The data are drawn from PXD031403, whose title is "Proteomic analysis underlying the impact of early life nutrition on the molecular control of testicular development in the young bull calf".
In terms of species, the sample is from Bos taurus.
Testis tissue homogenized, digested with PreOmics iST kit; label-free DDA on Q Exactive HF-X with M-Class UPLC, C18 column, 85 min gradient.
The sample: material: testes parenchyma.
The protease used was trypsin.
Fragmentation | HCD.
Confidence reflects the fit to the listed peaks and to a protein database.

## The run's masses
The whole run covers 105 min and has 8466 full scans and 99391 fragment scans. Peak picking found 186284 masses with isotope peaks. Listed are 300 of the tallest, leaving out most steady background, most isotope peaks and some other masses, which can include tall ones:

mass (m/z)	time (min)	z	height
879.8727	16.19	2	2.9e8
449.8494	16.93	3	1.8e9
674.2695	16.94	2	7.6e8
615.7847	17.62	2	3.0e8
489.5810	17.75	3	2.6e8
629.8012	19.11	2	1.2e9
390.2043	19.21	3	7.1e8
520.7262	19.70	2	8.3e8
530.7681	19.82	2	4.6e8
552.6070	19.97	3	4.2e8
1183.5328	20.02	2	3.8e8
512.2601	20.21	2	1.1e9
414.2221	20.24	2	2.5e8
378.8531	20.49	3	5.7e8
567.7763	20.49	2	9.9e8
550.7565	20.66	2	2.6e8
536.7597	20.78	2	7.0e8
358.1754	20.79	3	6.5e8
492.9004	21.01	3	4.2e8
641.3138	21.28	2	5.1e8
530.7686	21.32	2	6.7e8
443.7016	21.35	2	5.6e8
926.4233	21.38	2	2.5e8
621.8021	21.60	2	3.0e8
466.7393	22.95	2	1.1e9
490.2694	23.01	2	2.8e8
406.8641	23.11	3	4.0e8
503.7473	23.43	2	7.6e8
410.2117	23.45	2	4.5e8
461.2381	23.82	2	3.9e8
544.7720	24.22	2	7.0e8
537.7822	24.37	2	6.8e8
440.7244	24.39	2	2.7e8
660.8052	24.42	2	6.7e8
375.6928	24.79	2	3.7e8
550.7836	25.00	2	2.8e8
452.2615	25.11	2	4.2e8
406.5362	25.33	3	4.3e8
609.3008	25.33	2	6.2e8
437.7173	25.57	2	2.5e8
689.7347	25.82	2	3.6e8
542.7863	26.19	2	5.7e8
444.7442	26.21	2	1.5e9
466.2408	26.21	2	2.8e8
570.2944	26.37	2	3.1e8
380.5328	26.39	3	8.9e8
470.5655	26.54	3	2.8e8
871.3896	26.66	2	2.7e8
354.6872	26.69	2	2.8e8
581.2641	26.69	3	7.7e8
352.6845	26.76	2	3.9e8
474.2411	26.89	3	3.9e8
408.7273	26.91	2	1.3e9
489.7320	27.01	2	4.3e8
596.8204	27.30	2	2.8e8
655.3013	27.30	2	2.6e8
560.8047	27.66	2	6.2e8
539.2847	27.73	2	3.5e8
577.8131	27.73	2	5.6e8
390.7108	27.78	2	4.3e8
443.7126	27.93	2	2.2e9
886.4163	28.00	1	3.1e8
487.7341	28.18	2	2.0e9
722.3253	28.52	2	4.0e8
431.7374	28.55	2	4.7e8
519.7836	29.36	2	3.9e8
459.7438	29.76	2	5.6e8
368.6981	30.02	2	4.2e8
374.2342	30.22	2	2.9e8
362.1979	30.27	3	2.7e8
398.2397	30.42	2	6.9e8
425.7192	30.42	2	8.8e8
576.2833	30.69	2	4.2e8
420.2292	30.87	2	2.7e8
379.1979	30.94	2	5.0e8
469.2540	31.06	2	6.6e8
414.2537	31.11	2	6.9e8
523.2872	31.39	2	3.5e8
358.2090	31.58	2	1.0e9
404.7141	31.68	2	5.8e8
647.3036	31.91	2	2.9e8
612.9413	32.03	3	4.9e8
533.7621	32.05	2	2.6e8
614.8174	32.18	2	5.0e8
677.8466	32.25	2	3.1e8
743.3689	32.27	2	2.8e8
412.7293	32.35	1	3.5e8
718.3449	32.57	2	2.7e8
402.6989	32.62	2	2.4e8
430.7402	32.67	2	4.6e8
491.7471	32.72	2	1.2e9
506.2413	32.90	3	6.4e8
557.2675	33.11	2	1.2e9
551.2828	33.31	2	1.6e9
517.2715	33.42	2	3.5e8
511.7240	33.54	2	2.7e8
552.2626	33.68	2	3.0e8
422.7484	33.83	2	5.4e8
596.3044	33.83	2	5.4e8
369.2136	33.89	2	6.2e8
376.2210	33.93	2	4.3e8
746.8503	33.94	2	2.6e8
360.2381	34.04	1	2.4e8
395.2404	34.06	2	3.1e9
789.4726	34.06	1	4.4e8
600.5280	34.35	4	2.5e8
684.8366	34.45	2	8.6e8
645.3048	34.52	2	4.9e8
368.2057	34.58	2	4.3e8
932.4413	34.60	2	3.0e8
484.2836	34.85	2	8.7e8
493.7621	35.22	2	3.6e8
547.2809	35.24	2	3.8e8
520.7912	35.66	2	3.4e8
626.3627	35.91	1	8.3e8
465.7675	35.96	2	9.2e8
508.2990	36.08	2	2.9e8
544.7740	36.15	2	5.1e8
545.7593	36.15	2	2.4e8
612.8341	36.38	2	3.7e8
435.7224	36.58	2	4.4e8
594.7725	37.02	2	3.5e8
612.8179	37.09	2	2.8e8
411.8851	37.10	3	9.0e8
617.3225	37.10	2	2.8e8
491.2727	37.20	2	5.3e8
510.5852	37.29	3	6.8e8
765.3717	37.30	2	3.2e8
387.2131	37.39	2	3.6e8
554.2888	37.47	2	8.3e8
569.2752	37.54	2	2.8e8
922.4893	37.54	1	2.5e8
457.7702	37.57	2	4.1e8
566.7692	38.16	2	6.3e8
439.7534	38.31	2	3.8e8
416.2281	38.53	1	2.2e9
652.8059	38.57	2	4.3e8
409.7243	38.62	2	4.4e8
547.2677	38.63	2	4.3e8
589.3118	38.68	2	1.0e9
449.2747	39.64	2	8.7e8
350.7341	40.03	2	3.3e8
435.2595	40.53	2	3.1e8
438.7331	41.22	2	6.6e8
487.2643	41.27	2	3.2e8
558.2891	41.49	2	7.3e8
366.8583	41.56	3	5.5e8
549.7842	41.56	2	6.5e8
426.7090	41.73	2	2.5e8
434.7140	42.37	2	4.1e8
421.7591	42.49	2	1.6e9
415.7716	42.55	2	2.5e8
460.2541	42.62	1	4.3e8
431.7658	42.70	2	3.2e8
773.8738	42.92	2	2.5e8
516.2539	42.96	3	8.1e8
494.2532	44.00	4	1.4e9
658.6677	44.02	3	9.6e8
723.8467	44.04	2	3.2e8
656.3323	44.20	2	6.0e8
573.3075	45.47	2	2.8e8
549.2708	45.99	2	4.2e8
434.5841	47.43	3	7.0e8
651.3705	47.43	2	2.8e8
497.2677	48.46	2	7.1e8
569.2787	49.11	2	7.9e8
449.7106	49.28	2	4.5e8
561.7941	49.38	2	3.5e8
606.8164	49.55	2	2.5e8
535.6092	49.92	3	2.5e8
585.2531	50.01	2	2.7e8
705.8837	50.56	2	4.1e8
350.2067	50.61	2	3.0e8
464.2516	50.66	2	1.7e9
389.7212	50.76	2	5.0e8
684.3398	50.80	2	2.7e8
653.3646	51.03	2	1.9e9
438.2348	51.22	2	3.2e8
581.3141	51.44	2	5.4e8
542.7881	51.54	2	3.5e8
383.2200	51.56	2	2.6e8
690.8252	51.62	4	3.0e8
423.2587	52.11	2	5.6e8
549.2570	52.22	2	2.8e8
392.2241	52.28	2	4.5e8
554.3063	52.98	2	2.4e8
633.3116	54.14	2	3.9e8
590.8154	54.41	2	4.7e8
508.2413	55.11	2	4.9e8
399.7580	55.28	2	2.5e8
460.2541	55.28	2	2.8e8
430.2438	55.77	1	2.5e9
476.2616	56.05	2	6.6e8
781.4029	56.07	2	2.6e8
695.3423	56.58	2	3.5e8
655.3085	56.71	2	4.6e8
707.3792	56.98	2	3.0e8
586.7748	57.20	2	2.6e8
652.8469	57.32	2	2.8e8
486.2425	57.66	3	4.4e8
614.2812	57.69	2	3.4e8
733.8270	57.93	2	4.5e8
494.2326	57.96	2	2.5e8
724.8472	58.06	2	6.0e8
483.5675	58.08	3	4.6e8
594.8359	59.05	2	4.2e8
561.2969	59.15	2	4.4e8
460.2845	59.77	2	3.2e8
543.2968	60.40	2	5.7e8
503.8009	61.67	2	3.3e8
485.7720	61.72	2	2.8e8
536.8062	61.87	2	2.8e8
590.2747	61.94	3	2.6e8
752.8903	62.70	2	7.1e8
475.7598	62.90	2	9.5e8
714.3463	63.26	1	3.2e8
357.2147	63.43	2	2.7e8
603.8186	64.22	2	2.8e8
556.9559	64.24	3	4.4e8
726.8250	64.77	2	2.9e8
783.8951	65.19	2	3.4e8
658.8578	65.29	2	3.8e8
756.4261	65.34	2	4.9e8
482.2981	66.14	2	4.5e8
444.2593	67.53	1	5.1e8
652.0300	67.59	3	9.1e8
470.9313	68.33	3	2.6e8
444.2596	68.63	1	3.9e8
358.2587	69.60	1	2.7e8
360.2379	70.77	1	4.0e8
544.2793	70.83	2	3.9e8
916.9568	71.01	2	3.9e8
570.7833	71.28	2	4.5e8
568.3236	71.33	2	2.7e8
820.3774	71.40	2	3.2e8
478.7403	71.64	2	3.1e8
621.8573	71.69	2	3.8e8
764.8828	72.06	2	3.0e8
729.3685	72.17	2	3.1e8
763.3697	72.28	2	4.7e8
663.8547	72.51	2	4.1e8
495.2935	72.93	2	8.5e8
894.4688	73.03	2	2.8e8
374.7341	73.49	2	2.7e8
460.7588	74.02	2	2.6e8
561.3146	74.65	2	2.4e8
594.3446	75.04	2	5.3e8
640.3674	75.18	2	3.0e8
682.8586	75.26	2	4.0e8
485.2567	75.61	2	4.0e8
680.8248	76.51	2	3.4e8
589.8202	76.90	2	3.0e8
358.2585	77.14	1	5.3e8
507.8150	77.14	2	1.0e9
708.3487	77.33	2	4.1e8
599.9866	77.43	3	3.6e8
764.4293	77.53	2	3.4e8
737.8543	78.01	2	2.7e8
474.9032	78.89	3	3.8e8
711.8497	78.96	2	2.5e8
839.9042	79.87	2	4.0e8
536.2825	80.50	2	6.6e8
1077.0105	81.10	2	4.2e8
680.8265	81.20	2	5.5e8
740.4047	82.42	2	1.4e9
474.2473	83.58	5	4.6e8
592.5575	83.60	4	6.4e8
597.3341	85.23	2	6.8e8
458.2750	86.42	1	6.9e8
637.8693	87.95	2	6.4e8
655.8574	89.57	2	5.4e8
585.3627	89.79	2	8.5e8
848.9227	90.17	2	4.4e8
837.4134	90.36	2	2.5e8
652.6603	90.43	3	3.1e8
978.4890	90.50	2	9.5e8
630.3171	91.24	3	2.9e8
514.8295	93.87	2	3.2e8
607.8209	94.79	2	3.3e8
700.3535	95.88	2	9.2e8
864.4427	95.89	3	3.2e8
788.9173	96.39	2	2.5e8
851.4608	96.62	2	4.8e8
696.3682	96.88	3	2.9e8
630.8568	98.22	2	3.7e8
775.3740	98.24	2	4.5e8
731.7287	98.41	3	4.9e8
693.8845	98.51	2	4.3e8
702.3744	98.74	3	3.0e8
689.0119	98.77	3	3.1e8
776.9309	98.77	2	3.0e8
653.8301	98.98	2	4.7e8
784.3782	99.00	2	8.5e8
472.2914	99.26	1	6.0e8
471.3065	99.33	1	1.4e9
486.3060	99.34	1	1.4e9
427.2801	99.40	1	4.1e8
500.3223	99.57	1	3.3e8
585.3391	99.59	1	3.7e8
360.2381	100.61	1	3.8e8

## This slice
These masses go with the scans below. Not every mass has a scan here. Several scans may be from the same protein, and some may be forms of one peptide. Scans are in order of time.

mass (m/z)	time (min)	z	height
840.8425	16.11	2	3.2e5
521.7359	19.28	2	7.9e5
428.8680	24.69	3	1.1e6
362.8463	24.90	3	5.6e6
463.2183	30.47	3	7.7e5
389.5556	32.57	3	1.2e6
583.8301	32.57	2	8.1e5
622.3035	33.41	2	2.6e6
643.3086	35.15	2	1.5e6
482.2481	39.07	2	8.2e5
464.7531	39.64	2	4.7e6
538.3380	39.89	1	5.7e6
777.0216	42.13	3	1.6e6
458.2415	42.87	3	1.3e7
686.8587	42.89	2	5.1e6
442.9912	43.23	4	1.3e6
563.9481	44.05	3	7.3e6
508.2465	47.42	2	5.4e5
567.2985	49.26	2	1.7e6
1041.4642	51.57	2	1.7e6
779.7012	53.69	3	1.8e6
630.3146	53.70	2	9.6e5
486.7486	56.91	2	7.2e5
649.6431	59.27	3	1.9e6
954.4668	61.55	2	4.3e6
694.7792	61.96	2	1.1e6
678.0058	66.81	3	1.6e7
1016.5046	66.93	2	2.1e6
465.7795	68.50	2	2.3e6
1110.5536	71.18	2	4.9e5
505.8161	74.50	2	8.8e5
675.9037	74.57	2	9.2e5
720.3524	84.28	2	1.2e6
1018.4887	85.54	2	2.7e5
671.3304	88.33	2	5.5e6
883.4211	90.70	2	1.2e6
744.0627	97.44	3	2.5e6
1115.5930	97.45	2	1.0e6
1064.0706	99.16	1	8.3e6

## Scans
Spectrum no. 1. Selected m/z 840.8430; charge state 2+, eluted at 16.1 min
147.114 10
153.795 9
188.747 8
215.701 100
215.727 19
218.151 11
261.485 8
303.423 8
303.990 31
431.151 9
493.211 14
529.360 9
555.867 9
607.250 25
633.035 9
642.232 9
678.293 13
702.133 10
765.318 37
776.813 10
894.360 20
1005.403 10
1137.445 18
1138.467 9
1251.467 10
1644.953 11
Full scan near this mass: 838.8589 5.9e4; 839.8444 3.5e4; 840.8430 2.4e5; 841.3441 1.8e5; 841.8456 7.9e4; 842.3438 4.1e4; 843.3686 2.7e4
Annotation:
  765.318 y7
  607.250 y5
  894.360 y8
  1137.445 y10
  493.211 y4
  678.293 y6
  218.151 y2
  1005.403 y9-NH3
  1251.467 y11
  147.114 y1
  431.151 internal-SDNN
  642.232 b6-NH3
Ranked matches: {"ISDNNDQESANC(cam)DAK": "confident"}
Protein: Ral transcription factor IIIC subunit 3 (GTF3C3, A0A3Q1M0Z5)

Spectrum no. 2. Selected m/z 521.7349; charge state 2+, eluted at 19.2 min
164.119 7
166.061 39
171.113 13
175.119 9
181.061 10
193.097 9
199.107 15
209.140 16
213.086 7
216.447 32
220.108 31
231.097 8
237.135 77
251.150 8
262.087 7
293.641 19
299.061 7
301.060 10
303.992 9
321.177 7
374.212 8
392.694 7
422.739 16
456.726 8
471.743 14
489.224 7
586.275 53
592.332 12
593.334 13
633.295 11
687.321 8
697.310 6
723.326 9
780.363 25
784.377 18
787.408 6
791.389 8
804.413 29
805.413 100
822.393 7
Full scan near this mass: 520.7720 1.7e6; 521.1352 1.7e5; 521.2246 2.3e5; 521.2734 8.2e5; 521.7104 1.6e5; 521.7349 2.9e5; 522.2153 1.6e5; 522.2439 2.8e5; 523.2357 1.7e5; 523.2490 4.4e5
Annotation:
  586.275 y5
  293.641 y5^2+
  784.377 y7
  175.119 y1
  231.097 a2
  687.321 y6
  489.224 y4
  392.694 y7^2+
Ranked matches: {"EEPTPGC(cam)PR": "confident"}
Protein: Coiled-coil domain-containing protein 86 (CCDC86, Q2TBX7)

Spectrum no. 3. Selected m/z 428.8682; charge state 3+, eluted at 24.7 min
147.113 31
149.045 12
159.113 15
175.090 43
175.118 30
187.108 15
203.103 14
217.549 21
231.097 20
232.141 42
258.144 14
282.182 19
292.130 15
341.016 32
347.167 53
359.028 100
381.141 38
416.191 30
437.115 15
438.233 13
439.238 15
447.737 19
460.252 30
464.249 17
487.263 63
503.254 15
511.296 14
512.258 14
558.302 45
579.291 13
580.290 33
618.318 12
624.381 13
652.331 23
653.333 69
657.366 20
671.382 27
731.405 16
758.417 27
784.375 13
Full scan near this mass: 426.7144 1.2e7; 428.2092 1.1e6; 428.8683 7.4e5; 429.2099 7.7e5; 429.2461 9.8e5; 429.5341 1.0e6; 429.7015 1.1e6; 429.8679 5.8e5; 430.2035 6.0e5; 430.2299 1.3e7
Annotation:
  147.113 y1
  447.737 y7^2+
  731.405 y6
  503.254 y8-H2O^2+
  512.258 y8^2+
  258.144 y2-H2O
  618.318 y5
Ranked matches: {"C(cam)TEYLDRAEK": "probable"}
Protein: Vacuolar protein sorting-associated protein 4B (VPS4B, Q0VD48)

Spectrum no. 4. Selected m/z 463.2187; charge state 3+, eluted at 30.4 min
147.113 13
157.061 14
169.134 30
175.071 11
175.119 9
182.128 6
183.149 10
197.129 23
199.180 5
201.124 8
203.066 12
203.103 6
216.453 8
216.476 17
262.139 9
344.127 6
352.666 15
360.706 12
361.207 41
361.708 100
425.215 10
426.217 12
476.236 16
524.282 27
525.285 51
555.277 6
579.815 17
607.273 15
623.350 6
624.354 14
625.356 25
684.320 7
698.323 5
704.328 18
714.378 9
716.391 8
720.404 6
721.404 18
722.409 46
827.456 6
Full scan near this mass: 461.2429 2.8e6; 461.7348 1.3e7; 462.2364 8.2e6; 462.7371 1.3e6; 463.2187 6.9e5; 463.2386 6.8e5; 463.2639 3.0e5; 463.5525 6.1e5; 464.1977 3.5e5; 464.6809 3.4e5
Annotation:
  361.207 y3
  704.328 y6
  476.236 y4
  607.273 y5
  352.666 y6^2+
  147.113 y1
  262.139 y2
  684.320 b6
  344.127 internal-PMD
  555.277 b5
Ranked matches: {"PKVDDEPMDVDK": "confident"}
Protein: IK cytokine (IK, A4FUY8)

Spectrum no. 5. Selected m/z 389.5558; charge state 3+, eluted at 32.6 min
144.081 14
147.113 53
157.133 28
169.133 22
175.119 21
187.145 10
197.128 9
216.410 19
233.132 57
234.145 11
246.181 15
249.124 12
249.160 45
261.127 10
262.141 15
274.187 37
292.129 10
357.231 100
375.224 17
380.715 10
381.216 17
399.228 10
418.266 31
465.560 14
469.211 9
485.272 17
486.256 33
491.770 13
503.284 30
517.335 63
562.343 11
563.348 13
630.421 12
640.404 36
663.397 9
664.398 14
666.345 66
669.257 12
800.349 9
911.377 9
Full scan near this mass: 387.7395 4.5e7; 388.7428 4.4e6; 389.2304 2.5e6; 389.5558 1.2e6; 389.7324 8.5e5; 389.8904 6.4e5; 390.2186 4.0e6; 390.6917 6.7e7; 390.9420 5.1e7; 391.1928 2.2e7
Annotation:
  147.113 y1
  157.133 a2
  246.181 y2
  491.770 y9^2+
  399.228 y7^2+
Ranked matches: {"ALANHSDLVVK": "probable"}
Protein: Armadillo repeat containing X-linked 1 (ARMCX1, Q17QN5)

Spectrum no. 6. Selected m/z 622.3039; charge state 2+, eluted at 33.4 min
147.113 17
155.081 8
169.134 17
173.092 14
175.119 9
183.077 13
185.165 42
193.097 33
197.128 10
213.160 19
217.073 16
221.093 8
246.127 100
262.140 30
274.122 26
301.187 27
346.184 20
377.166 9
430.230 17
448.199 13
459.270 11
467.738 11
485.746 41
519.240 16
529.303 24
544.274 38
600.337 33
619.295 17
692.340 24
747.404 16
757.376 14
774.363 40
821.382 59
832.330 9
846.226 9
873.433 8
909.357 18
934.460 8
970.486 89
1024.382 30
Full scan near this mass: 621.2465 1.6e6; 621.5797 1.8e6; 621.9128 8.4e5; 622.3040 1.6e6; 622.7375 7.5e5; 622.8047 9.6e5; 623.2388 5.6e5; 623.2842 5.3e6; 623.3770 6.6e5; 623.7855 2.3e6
Annotation:
  246.127 a2
  970.486 y9
  485.746 y9^2+
  774.363 y7
  544.274 y5
  274.122 b2
  147.113 y1
  873.433 y8
Ranked matches: {"C(cam)LPVTEPENGK": "confident"}
Protein: Complement factor H (CFH, Q28085)

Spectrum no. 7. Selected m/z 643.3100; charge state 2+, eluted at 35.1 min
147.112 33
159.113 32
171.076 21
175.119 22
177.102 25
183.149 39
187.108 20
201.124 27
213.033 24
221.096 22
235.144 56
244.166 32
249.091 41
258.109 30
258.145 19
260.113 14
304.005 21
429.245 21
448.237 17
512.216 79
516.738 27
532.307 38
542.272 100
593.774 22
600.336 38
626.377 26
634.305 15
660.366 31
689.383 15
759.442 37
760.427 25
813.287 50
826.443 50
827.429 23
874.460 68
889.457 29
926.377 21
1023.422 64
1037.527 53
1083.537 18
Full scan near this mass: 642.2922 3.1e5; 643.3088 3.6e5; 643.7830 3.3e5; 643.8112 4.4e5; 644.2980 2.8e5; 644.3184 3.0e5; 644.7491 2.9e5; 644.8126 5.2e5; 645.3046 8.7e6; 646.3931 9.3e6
Annotation:
  874.460 y8
  1037.527 y9
  249.091 b2
  532.307 y5
  147.112 y1
  660.366 y6
  221.096 a2
  258.145 y2-NH3
  634.305 precursor-H2O^2+
Ranked matches: {"M(ox)TYDVQGSLQK": "confident"}
Protein: AP-3 complex subunit delta-1 (AP3D1, Q865S1)

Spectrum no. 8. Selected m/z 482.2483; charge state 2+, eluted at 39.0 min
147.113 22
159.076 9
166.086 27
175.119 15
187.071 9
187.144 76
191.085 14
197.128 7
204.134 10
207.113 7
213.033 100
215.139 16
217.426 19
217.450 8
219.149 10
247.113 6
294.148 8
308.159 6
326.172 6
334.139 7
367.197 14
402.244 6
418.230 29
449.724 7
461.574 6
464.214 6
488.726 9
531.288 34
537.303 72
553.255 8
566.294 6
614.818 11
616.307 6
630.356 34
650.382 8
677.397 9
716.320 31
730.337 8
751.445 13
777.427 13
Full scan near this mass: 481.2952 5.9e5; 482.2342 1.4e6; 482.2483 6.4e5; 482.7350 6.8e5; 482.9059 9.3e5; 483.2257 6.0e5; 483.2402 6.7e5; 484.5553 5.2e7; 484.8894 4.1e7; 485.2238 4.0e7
Annotation:
  531.288 y4
  630.356 y5
  175.119 y1
  777.427 y6
  187.071 b2
  159.076 a2
  334.139 b3
  402.244 y3
Ranked matches: {"DAFVEQVR": "confident"}
Protein: non-specific serine/threonine protein kinase (WNK1, E1BN63)

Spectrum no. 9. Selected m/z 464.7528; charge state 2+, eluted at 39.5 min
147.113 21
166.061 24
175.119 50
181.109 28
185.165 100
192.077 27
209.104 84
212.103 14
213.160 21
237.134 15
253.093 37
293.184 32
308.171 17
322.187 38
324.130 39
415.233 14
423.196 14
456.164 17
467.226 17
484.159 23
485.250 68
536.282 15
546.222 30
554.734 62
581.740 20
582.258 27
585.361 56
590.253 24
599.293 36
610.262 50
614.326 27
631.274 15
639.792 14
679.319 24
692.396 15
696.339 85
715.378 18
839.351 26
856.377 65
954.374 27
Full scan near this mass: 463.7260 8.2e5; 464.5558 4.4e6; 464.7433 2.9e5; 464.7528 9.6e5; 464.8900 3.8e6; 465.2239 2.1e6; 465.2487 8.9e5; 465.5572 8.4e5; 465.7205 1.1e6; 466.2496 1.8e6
Annotation:
  585.361 y5
  293.184 y5^2+
  147.113 y1
  536.282 b5-H2O
Ranked matches: {"EDVPLVEK": "probable"}
Protein: AP-3 complex subunit delta-1 (AP3D1, Q865S1)

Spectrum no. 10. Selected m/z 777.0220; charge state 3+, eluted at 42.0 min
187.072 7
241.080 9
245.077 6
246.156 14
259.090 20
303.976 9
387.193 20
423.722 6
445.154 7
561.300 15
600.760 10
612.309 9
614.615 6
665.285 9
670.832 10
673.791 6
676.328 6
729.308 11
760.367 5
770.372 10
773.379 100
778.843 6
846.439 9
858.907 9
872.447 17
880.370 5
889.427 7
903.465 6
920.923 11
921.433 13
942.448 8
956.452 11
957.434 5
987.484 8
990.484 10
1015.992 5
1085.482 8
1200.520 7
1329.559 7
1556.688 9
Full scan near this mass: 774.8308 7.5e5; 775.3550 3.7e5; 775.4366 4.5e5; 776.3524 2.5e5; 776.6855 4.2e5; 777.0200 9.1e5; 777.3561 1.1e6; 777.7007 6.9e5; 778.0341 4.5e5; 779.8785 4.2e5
Annotation:
  773.379 y7
  259.090 internal-EE
  387.193 y7^2+
  872.447 y8
  561.300 y5
  246.156 y2
  729.308 b14^2+
  956.452 b10
  770.372 b8
  600.760 b12^2+
  612.309 b6
  665.285 b13^2+
  241.080 internal-EE-H2O
  1556.688 b15
  1085.482 b11
  1329.559 b13
  187.072 internal-GE
  1200.520 b12
  778.843 b15^2+
  245.077 internal-ED
  676.328 y6
  957.434 y18^2+
Ranked matches: {"SGDRPVSAGEEDEQVPDSIDAR": "confident"}
Protein: Cytosolic iron-sulfur assembly component 2B (CIAO2B, E1BC22)

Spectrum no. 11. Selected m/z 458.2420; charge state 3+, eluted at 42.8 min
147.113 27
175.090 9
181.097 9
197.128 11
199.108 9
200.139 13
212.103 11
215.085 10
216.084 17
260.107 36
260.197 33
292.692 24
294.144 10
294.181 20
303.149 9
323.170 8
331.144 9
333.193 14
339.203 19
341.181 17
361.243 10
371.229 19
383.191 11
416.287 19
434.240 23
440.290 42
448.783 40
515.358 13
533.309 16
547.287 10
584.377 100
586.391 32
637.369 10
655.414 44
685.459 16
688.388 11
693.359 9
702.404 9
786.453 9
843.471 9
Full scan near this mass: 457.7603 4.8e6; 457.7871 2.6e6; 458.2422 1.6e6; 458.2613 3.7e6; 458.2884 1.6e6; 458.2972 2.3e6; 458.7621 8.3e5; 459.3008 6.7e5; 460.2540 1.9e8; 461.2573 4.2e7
Annotation:
  147.113 y1
  434.240 y3
  371.229 b3
  533.309 y4
  333.193 y2
  693.359 b6-H2O
Ranked matches: {"ELKPNEEVTWK": "confident"}
Protein: NADH dehydrogenase [ubiquinone] 1 beta subcomplex subunit 1 (NDUFB1, Q02378)
Probable co-eluting peptide: AGMAPLQVK, 2+, precursor 457.76. Ions: b3 260.107, b4 331.144, y5 584.377, y6 655.414, y7 786.453, y8 843.471

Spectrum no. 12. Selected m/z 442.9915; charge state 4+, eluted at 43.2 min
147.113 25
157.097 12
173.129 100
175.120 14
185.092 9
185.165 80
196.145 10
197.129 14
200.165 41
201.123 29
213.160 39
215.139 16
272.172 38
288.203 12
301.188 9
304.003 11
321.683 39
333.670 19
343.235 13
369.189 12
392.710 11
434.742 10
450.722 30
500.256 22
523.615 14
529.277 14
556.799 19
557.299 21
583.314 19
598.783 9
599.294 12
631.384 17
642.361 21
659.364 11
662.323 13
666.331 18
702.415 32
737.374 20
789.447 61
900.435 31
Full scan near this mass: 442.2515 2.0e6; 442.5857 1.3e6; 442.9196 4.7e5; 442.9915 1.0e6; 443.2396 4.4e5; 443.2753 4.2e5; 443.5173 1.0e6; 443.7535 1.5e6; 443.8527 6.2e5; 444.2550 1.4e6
Annotation:
  173.129 a2
  201.123 b2
  147.113 y1
  737.374 y6-NH3
  583.314 y10^2+
  523.615 y14^3+
  369.189 y6-NH3^2+
  392.710 b8-H2O^2+
Ranked matches: {"SLSSTKPTVNEHDLLK": "possible"}
Protein: Vacuolar protein sorting-associated protein 4B (VPS4B, Q0VD48), if the peptide is right

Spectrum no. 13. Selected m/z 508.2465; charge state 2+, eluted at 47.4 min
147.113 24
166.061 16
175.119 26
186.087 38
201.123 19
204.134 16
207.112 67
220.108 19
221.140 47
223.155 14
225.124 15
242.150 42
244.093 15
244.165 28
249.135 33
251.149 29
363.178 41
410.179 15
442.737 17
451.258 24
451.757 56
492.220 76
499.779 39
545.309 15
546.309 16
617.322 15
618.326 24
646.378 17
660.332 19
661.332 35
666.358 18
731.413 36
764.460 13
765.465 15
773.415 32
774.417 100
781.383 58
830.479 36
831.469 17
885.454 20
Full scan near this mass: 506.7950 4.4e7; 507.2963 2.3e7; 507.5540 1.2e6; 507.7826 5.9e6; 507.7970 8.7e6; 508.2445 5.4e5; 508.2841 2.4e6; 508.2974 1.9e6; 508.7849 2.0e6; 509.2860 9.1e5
Annotation:
  207.112 a2
  781.383 y6
  175.119 y1
  451.258 y3
  666.358 y5
Ranked matches: {"SFDTNLYR": "confident"}
Protein: DNA replication licensing factor MCM4 (MCM4, A0AAA9S1P6)

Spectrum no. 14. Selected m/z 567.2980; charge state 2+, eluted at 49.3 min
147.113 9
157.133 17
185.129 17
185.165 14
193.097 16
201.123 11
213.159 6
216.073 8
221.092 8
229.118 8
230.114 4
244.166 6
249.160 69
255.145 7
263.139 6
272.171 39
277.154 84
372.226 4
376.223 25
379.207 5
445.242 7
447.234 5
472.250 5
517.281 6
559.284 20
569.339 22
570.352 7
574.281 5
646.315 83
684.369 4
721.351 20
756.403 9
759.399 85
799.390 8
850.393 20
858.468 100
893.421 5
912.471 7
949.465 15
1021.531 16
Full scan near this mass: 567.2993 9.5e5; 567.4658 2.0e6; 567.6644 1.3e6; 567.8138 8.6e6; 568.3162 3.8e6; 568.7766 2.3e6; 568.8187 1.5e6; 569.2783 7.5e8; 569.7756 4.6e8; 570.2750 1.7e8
Annotation:
  721.351 y6
  850.393 y7
  185.129 b2
  157.133 a2
  949.465 y8
  147.113 y1
  445.242 y4
  244.166 y2
  574.281 y5
Ranked matches: {"ALVEFESNPK": "probable"}
Protein: a variant or close relative of Coiled-coil domain-containing protein 86 (CCDC86, Q2TBX7)

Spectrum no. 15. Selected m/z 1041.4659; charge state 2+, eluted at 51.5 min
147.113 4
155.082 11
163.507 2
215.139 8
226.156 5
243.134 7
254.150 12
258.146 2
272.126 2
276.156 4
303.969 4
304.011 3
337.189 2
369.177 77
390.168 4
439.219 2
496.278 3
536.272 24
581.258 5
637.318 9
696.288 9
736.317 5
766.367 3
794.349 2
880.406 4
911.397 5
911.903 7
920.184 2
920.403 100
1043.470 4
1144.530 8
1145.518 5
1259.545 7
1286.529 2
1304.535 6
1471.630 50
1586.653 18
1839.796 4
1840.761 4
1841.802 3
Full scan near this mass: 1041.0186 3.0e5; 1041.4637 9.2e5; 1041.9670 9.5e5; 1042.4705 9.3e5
Annotation:
  920.403 y16^2+
  369.177 internal-PGVD
  1471.630 y12
  536.272 y4
  1586.653 y13
  254.150 internal-PGV
  155.082 internal-PG
  637.318 y5
  215.139 a2
  911.903 y16-H2O^2+ isotope
  243.134 b2
  1259.545 y10
  581.258 internal-PGVDPD
  911.397 y16-H2O^2+
  736.317 y12^2+
  880.406 y7
  147.113 y1
  276.156 y2
  1043.470 y8
  390.168 internal-PYE
  1839.796 y16
  496.278 b5
  766.367 y6
  439.219 y3
  258.146 y2-H2O
  272.126 internal-GVD
Ranked matches: {"IEPGVDPDDTYNETPYEK": "confident"}
Protein: Aminopeptidase B (AP-B, A2T1U6)

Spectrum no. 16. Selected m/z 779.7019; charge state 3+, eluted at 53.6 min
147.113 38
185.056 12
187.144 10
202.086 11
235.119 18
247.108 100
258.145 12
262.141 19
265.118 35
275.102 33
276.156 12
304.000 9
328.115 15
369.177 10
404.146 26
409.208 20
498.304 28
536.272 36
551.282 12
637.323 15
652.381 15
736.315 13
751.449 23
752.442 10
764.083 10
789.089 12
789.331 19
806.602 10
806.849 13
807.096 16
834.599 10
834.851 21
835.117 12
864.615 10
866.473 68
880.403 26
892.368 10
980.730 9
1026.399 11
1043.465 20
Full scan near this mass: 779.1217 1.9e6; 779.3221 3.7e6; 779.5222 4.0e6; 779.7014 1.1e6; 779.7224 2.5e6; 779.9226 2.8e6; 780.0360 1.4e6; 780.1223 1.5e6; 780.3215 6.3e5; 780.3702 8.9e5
Compared with scan 15, this peptide measures about 255.17 Da heavier. Recurring here: scan 15's y1, y2, y4, y5, y7, y8 and y12^2+. Shifted by that mass: that scan's b2 to 498.304 (b4 here), b5 to 751.449 (b7 here).
Annotation:
  247.108 internal-TY-H2O
  866.473 b8
  147.113 y1
  536.272 y4
  265.118 internal-TY
  498.304 b4
  880.403 y7
  751.449 b7
  834.851 y14-NH3^2+
  1043.465 y8
  637.323 y5
  328.115 internal-DPD
  652.381 b6
  736.315 y12^2+
  258.145 y2-H2O
  276.156 y2
  369.177 internal-PGVD
Ranked matches: {"VRIEPGVDPDDTYNETPYEK": "confident"}
Protein: Aminopeptidase B (AP-B, A2T1U6)

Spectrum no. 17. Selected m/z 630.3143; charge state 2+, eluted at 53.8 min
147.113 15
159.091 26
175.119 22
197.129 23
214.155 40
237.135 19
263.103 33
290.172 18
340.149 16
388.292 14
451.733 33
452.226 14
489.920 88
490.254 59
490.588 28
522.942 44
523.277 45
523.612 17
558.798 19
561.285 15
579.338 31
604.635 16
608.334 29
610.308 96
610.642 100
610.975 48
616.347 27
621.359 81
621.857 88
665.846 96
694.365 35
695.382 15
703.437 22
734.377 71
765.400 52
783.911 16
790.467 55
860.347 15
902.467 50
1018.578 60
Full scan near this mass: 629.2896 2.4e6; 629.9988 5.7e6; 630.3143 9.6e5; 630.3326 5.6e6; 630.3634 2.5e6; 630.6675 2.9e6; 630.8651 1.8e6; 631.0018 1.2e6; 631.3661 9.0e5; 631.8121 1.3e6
Annotation:
  902.467 y8
  451.733 y8^2+
  616.347 y5
  159.091 immonium W
  147.113 y1
Ranked matches: {"NGWSAQPVC(cam)IK": "probable"}
Protein: Complement factor H (CFH, Q28085)

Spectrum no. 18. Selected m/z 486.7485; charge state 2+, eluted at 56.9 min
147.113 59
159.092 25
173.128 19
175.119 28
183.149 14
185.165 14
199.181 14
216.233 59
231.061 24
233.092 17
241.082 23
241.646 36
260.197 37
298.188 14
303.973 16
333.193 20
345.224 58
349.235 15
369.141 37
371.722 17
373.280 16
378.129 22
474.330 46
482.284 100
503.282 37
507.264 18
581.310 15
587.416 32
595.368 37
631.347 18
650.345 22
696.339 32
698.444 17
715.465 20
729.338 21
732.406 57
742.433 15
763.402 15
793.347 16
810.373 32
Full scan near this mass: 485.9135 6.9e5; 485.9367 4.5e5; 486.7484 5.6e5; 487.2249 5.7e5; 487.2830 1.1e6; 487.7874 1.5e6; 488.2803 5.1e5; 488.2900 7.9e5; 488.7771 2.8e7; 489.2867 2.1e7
Annotation:
  482.284 y4
  345.224 y3
  595.368 y5
  241.646 y4^2+
  175.119 y1
  231.061 b2
  378.129 b3
  371.722 y6^2+
  742.433 y6
  298.188 y5^2+
Ranked matches: {"DDFLHGLR": "confident"}
Protein: Protein O-mannose kinase (POMK, F1MUZ2)

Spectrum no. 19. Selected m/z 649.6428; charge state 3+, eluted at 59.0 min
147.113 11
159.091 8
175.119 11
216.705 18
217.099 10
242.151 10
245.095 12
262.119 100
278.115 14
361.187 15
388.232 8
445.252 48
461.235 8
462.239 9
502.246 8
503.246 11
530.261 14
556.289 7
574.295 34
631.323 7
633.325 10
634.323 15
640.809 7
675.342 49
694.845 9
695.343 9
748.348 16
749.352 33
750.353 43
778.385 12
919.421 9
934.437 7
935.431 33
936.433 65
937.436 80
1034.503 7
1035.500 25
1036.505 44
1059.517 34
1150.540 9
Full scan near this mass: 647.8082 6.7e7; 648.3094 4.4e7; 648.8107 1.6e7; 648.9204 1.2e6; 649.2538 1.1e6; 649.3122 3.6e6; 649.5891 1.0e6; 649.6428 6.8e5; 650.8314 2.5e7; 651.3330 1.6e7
Annotation:
  278.115 b2
  778.385 y13^2+
  147.113 y1
  503.246 y4-NH3
  631.323 y5-NH3
Ranked matches: {"YNNPAM(ox)LHNIDQEMLK": "unlikely", "YNNPAMLHNIDQEM(ox)LK": "unlikely"}
The doubt is over which residue is modified.
Protein: COP9 signalosome complex subunit 3 (COPS3, A6H7B5), if the peptide is right

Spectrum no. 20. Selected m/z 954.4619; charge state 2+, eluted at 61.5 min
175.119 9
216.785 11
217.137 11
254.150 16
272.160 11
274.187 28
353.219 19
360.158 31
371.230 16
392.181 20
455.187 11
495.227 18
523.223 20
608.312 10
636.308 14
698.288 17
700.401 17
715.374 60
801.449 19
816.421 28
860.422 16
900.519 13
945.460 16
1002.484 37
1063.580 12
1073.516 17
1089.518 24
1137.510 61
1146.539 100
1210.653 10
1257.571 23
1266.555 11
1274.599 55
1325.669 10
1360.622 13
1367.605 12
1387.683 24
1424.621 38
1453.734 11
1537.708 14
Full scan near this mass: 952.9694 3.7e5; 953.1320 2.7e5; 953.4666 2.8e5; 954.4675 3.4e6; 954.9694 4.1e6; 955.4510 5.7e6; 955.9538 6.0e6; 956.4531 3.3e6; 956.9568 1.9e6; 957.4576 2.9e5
Annotation:
  274.187 y2
  801.449 y7
  700.401 y6
  860.422 y14^2+
  945.460 precursor-H2O^2+
  900.519 y8
  1063.580 y9
  1453.734 y12
  455.187 b4
  1210.653 y10
  1325.669 y11
  175.119 y1
Ranked matches: {"STHEQDFYVTPETVVR": "confident"}
Protein: Plasma serine protease inhibitor (SERPINA5, Q9N2I2)
Probable co-eluting peptide: MLDYLQGSGETPQTDVR, 2+, precursor 955.45. Ions: b3 360.158, b4 523.223, b5 636.308, y6 715.374, y7 816.421, y9 1002.484, y10 1089.518, y11 1146.539, y12 1274.599, y13 1387.683

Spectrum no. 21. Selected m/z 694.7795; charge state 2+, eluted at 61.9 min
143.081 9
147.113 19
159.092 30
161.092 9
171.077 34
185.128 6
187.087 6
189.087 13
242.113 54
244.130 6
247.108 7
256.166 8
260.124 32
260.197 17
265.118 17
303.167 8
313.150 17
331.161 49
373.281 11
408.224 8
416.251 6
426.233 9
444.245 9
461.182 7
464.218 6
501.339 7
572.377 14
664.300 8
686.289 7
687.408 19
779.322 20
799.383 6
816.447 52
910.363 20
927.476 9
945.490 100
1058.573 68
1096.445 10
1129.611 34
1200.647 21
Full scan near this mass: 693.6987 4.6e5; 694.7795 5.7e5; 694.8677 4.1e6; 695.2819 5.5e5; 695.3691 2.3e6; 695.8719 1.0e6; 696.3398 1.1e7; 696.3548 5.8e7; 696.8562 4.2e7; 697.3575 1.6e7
Annotation:
  159.092 immonium W
  910.363 y8
  779.322 y7
  147.113 y1
  265.118 a2
  1096.445 y9
  664.300 y6
  461.182 b3-H2O
  464.218 y4
Ranked matches: {"EYWMDAEGEMK": "probable"}
Protein: Activated RNA polymerase II transcriptional coactivator p15 (SUB1, A0A3Q1MMQ9)

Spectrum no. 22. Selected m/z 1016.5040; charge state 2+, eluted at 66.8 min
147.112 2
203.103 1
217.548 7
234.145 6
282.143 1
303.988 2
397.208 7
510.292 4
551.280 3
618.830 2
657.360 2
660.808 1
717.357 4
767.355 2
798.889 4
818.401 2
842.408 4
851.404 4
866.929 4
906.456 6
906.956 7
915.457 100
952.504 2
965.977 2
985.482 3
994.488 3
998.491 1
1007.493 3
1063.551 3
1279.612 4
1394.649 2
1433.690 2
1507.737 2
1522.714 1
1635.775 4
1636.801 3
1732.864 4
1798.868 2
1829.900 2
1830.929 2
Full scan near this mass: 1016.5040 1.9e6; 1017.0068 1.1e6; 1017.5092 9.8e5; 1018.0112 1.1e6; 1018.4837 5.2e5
Annotation:
  915.457 y15^2+
  397.208 b4
  906.956 y15-H2O^2+ isotope
  234.145 y2
  906.456 y15-H2O^2+
  1732.864 y14
  866.929 y14^2+
  510.292 y4
  1063.551 y8
  551.280 internal-PPQLD
  1007.493 precursor-H2O^2+
  147.112 y1
  1829.900 y15
  1798.868 b15
  818.401 b14^2+
  1394.649 y11
  965.977 y16^2+
  1507.737 y12
  657.360 y5
  282.143 b3-H2O
  203.103 b2
  1522.714 b13
Ranked matches: {"TTPPQLDTDRSYFLYSK": "confident"}
Protein: Ig-like domain-containing protein (A0AAA9T0J6)

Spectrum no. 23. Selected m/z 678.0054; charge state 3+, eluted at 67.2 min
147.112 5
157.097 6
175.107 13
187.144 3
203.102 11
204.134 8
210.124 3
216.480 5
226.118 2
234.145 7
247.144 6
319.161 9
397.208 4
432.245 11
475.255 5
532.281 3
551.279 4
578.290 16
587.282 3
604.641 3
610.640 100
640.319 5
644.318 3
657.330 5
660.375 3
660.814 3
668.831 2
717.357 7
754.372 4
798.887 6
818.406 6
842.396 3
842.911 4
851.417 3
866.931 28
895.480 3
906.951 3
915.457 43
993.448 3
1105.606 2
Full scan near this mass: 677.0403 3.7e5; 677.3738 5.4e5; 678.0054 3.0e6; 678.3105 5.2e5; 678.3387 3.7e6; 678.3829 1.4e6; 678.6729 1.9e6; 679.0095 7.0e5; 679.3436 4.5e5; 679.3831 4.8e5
The same neutral mass as scan 22, in a different charge state and at about the same time. Recurring here: that scan's b2, b4, b14^2+, y1, y2, y14^2+ and y15^2+.
Annotation:
  610.640 y15^3+
  915.457 y15^2+
  866.931 y14^2+
  578.290 y14^3+
  175.107 a2
  203.102 b2
  234.145 y2
  818.406 b14^2+
  640.319 y10^2+
  147.112 y1
  397.208 b4
  551.279 internal-PPQLD
  754.372 y12^2+
  906.951 y15-NH3^2+
  532.281 y8^2+
  644.318 y16^3+
  587.282 internal-YFLY
Ranked matches: {"TTPPQLDTDRSYFLYSK": "confident"}
Protein: Ig-like domain-containing protein (A0AAA9T0J6)

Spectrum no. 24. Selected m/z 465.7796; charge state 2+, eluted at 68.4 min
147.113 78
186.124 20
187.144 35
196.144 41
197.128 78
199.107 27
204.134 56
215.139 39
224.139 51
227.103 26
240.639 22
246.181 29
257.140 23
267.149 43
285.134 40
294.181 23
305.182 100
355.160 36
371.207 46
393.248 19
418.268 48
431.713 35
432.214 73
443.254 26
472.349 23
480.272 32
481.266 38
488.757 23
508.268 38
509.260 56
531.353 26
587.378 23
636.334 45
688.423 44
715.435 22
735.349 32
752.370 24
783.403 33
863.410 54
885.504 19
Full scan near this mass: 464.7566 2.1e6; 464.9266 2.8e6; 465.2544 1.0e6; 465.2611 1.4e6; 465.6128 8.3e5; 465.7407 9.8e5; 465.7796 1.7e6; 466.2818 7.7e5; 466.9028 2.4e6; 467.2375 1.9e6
Annotation:
  147.113 y1
  688.423 y6
  215.139 a2
  246.181 y2
  587.378 y5
  472.349 y4
Ranked matches: {"ELTDLLVK": "confident"}
Protein: sphinganine-1-phosphate aldolase (SGPL1, A0A3Q1LM94)

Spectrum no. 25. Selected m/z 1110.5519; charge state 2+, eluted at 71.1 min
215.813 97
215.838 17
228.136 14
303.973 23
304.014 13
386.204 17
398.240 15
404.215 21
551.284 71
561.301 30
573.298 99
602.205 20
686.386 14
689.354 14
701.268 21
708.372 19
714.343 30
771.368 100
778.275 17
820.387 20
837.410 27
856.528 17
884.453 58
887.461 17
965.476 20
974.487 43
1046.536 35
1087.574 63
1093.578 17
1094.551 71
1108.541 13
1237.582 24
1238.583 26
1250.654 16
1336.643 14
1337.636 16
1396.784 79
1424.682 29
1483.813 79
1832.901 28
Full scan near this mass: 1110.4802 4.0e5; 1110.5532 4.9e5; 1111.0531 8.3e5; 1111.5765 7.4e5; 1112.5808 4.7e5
Annotation:
  573.298 y5
  1396.784 y13
  1483.813 y14
  1087.574 y10
  974.487 y9
  887.461 y8
  686.386 y6
Ranked matches: {"SSDSSSSVSPLVLSSNLPTNNK": "probable"}
Protein: Ashwin (A2VDP0)

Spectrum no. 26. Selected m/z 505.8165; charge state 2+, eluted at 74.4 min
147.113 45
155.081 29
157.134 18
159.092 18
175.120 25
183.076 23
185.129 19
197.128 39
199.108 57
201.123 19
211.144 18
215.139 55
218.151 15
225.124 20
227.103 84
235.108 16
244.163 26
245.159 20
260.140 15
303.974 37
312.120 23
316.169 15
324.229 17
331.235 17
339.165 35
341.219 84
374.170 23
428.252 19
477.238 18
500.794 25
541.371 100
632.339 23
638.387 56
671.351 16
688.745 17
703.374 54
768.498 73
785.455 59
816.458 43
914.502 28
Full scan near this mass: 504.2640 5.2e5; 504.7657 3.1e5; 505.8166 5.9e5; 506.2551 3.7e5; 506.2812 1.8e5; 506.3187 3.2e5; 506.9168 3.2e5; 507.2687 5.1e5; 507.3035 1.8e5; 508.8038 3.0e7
Annotation:
  541.371 y5
  341.219 internal-LGGL
  768.498 y8
  215.139 a2
  147.113 y1
  339.165 b4-H2O
  225.124 b2-H2O
  201.123 y2-NH3
  331.235 y3
  324.229 internal-LPI
  218.151 y2
Ranked matches: {"ELGGLPIIAK": "confident"}
Protein: Armadillo repeat containing X-linked 1 (ARMCX1, Q17QN5)

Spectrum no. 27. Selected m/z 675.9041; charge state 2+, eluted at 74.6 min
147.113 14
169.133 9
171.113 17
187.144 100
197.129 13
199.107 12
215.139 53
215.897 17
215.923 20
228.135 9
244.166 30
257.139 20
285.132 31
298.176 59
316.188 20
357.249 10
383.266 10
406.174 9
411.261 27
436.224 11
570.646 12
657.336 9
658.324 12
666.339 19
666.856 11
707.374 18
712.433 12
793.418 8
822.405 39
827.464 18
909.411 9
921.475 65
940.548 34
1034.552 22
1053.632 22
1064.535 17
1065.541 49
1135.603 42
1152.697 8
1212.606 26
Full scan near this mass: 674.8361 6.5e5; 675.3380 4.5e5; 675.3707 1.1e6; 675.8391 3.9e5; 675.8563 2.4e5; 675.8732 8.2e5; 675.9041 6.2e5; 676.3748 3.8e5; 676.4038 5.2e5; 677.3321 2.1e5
Annotation:
  298.176 b3
  940.548 y9
  244.166 y2
  411.261 b4
  1053.632 y10
  827.464 y8
  171.113 a2
  147.113 y1
  199.107 b2
  712.433 y7
  357.249 y3
  383.266 a4
  1152.697 y11
Ranked matches: {"TPVILN(deam)GQAVLPK": "confident"}
Protein: Complement factor H (CFH, Q28085)

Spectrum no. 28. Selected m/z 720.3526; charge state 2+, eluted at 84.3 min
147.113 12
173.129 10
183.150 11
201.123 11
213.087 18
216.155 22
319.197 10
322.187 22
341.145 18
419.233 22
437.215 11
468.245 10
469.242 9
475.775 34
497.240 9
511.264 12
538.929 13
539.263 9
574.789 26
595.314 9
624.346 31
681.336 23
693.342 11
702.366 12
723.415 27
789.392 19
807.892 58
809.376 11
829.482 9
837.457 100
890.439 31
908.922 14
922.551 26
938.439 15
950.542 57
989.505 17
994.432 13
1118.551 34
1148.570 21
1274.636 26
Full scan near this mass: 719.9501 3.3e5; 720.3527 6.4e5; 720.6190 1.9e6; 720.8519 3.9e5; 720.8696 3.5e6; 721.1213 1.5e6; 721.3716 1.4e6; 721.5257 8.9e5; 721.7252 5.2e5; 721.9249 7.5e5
Annotation:
  574.789 y9^2+
  681.336 y5
  322.187 y2
  1148.570 y9
  938.439 y7
  437.215 y3
Ranked matches: {"AGYPLEQPFDFR": "probable"}
Protein: sphinganine-1-phosphate aldolase (SGPL1, A0A3Q1LM94)
Probable co-eluting peptide: RPQELVNLLSDPDQGVEVTGHFETAK, 4+, precursor 720.62. Ions: y1 147.113, y3 319.197, b4 511.264, b5 624.346, b6 723.415, y7 789.392, b7 837.457, y8 890.439, b8 950.542, y9 989.505, y10 1118.551, y12 1274.636

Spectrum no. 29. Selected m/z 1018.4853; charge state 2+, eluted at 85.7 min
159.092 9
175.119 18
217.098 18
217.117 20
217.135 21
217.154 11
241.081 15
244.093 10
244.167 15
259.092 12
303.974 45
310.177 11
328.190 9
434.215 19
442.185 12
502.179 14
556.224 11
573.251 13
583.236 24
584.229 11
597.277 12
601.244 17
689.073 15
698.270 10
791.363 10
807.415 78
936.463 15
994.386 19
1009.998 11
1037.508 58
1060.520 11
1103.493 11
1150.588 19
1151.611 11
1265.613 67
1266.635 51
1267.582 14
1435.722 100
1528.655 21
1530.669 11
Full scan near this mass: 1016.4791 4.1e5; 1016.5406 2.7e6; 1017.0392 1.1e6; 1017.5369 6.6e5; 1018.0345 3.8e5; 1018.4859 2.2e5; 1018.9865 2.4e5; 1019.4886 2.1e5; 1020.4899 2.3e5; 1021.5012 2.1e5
Annotation:
  1435.722 y12
  807.415 y6
  1265.613 y10
  1037.508 y8
  583.236 b5-H2O
  1150.588 y9
  434.215 y3
  175.119 y1
  601.244 b5
  241.081 b2-H2O
  936.463 y7
  502.179 b4
  573.251 a5
  259.092 b2
  597.277 y4
  244.093 internal-EN
Ranked matches: {"EEENVGIDITEPLYMQR": "confident"}
Protein: DNA replication licensing factor MCM4 (MCM4, A0AAA9S1P6)

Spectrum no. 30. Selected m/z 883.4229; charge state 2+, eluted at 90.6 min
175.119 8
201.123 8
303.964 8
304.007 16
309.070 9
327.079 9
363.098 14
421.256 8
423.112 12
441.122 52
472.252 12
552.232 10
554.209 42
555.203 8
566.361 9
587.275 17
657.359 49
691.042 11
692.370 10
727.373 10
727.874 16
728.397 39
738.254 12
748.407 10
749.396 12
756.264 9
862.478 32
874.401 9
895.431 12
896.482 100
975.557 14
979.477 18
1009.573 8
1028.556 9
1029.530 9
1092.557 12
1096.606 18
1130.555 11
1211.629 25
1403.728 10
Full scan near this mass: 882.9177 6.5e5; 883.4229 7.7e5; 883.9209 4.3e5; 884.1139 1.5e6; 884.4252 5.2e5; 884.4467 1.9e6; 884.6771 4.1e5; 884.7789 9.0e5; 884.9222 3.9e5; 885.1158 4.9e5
Annotation:
  979.477 y8
  363.098 b3
  1092.557 y9
  1403.728 y12
  552.232 y4
  874.401 b8
  1028.556 y9-CH4SO
Ranked matches: {"C(cam)SDPTLLSNLLEEM(ox)K": "probable"}
Protein: AP-3 complex subunit delta-1 (AP3D1, Q865S1)
Probable co-eluting peptide: HNVEVLGILSDDVETDSVAPGENLK, 3+, precursor 884.11. Ions: y6 657.359, b6 692.370, y7 728.397, b7 749.396, b8 862.478, b9 975.557

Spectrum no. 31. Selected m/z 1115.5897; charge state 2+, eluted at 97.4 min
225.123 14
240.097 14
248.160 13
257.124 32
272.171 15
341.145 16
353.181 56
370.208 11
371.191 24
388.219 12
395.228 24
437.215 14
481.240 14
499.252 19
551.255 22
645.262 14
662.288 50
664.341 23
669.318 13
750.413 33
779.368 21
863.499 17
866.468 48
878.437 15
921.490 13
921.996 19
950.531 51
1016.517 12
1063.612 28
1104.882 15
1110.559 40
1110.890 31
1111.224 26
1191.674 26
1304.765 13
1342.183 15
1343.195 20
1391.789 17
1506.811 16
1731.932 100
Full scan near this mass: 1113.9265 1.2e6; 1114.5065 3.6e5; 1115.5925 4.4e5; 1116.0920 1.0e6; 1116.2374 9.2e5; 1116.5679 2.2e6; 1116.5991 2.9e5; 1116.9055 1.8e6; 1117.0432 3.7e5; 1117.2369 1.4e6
Annotation:
  1731.932 y16
  353.181 b3-H2O
  950.531 y9
  866.468 y16^2+
  750.413 y7
  257.124 internal-QQ
  1063.612 y10
  1191.674 y11
  371.191 b3
  395.228 y3
  921.996 y17-H2O^2+ isotope
  499.252 b4
  1391.789 y13
  863.499 y8
  1506.811 y14
  341.145 internal-PQD
  225.123 b2-H2O
  481.240 b4-H2O
  248.160 y2
  1304.765 y12
  669.318 internal-PQDSLQ
  921.490 y17-H2O^2+
  370.208 internal-LQQ
Ranked matches: {"ELQQPQDSLQLSLGNALFTK": "confident"}
Protein: Plasma serine protease inhibitor (SERPINA5, Q9N2I2)

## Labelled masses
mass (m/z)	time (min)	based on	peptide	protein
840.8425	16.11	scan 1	ISDNNDQESANC(cam)DAK	GTF3C3
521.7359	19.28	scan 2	EEPTPGC(cam)PR	CCDC86
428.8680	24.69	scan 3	C(cam)TEYLDRAEK	VPS4B
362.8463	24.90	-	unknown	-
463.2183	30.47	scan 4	PKVDDEPMDVDK	IK cytokine (A4FUY8)
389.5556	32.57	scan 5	ALANHSDLVVK	ARMCX1
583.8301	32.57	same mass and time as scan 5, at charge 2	ALANHSDLVVK	ARMCX1
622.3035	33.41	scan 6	C(cam)LPVTEPENGK	CFH
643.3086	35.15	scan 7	M(ox)TYDVQGSLQK	AP3D1
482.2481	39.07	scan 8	DAFVEQVR	WNK1
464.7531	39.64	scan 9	EDVPLVEK	AP3D1
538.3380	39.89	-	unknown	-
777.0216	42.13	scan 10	SGDRPVSAGEEDEQVPDSIDAR	CIAO2B
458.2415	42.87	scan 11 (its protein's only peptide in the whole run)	ELKPNEEVTWK	NDUFB1 (rests on one peptide)
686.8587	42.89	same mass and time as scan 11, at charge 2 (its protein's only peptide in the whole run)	ELKPNEEVTWK	NDUFB1 (rests on one peptide)
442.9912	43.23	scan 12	SLSSTKPTVNEHDLLK (uncertain)	VPS4B, if the peptide is right
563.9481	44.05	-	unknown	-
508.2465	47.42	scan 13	SFDTNLYR	MCM4
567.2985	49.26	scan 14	ALVEFESNPK	a variant or close relative of CCDC86
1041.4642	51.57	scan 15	IEPGVDPDDTYNETPYEK	AP-B
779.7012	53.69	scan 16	VRIEPGVDPDDTYNETPYEK	AP-B
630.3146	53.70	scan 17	NGWSAQPVC(cam)IK	CFH
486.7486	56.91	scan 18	DDFLHGLR	POMK
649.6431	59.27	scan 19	YNNPAM(ox)LHNIDQEMLK (only a guess)	COPS3, if the peptide is right
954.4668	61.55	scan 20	STHEQDFYVTPETVVR	SERPINA5
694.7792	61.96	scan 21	EYWMDAEGEMK	SUB1
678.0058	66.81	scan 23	TTPPQLDTDRSYFLYSK	Ig-like domain-containing protein (A0AAA9T0J6)
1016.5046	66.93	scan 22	TTPPQLDTDRSYFLYSK	Ig-like domain-containing protein (A0AAA9T0J6)
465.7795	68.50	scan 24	ELTDLLVK	SGPL1
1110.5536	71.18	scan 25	SSDSSSSVSPLVLSSNLPTNNK	Ashwin (A2VDP0)
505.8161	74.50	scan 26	ELGGLPIIAK	ARMCX1
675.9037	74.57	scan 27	TPVILN(deam)GQAVLPK	CFH
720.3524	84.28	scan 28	AGYPLEQPFDFR	SGPL1
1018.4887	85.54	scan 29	EEENVGIDITEPLYMQR	MCM4
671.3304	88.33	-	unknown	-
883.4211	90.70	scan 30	C(cam)SDPTLLSNLLEEM(ox)K	AP3D1
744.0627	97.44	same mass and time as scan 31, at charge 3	ELQQPQDSLQLSLGNALFTK	SERPINA5
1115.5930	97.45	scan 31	ELQQPQDSLQLSLGNALFTK	SERPINA5
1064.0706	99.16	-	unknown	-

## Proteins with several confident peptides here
- Scans 2 and 14: 2 peptides of Coiled-coil domain-containing protein 86 (CCDC86, Q2TBX7) or of its close relatives.
- Scans 5 and 26: 2 peptides of Armadillo repeat containing X-linked 1 (ARMCX1, Q17QN5). These scans cover residues 245-254 and 433-443 of its 453 residues.
- Scans 6, 17 and 27: 3 peptides of Complement factor H (CFH, Q28085). These scans cover residues 146-156, 212-224 and 495-505 of its 1236 residues.
- Scans 7, 9 and 30: 3 peptides of AP-3 complex subunit delta-1 (AP3D1, Q865S1). These scans cover residues 833-840, 987-997 and 1187-1201 of its 1207 residues.
- Scans 13 and 29: 2 peptides of DNA replication licensing factor MCM4 (MCM4, A0AAA9S1P6). These scans cover residues 202-218 and 239-246 of its 885 residues.
- Scans 15 and 16: 2 peptides of Aminopeptidase B (AP-B, A2T1U6). These scans cover residues 395-414 of its 648 residues.
- Scans 20 and 31: 2 peptides of Plasma serine protease inhibitor (SERPINA5, Q9N2I2). These scans cover residues 113-132 and 213-228 of its 404 residues.
- Scans 24 and 28: 2 peptides of sphinganine-1-phosphate aldolase (SGPL1, A0A3Q1LM94). These scans cover residues 185-192 and 359-370 of its 598 residues.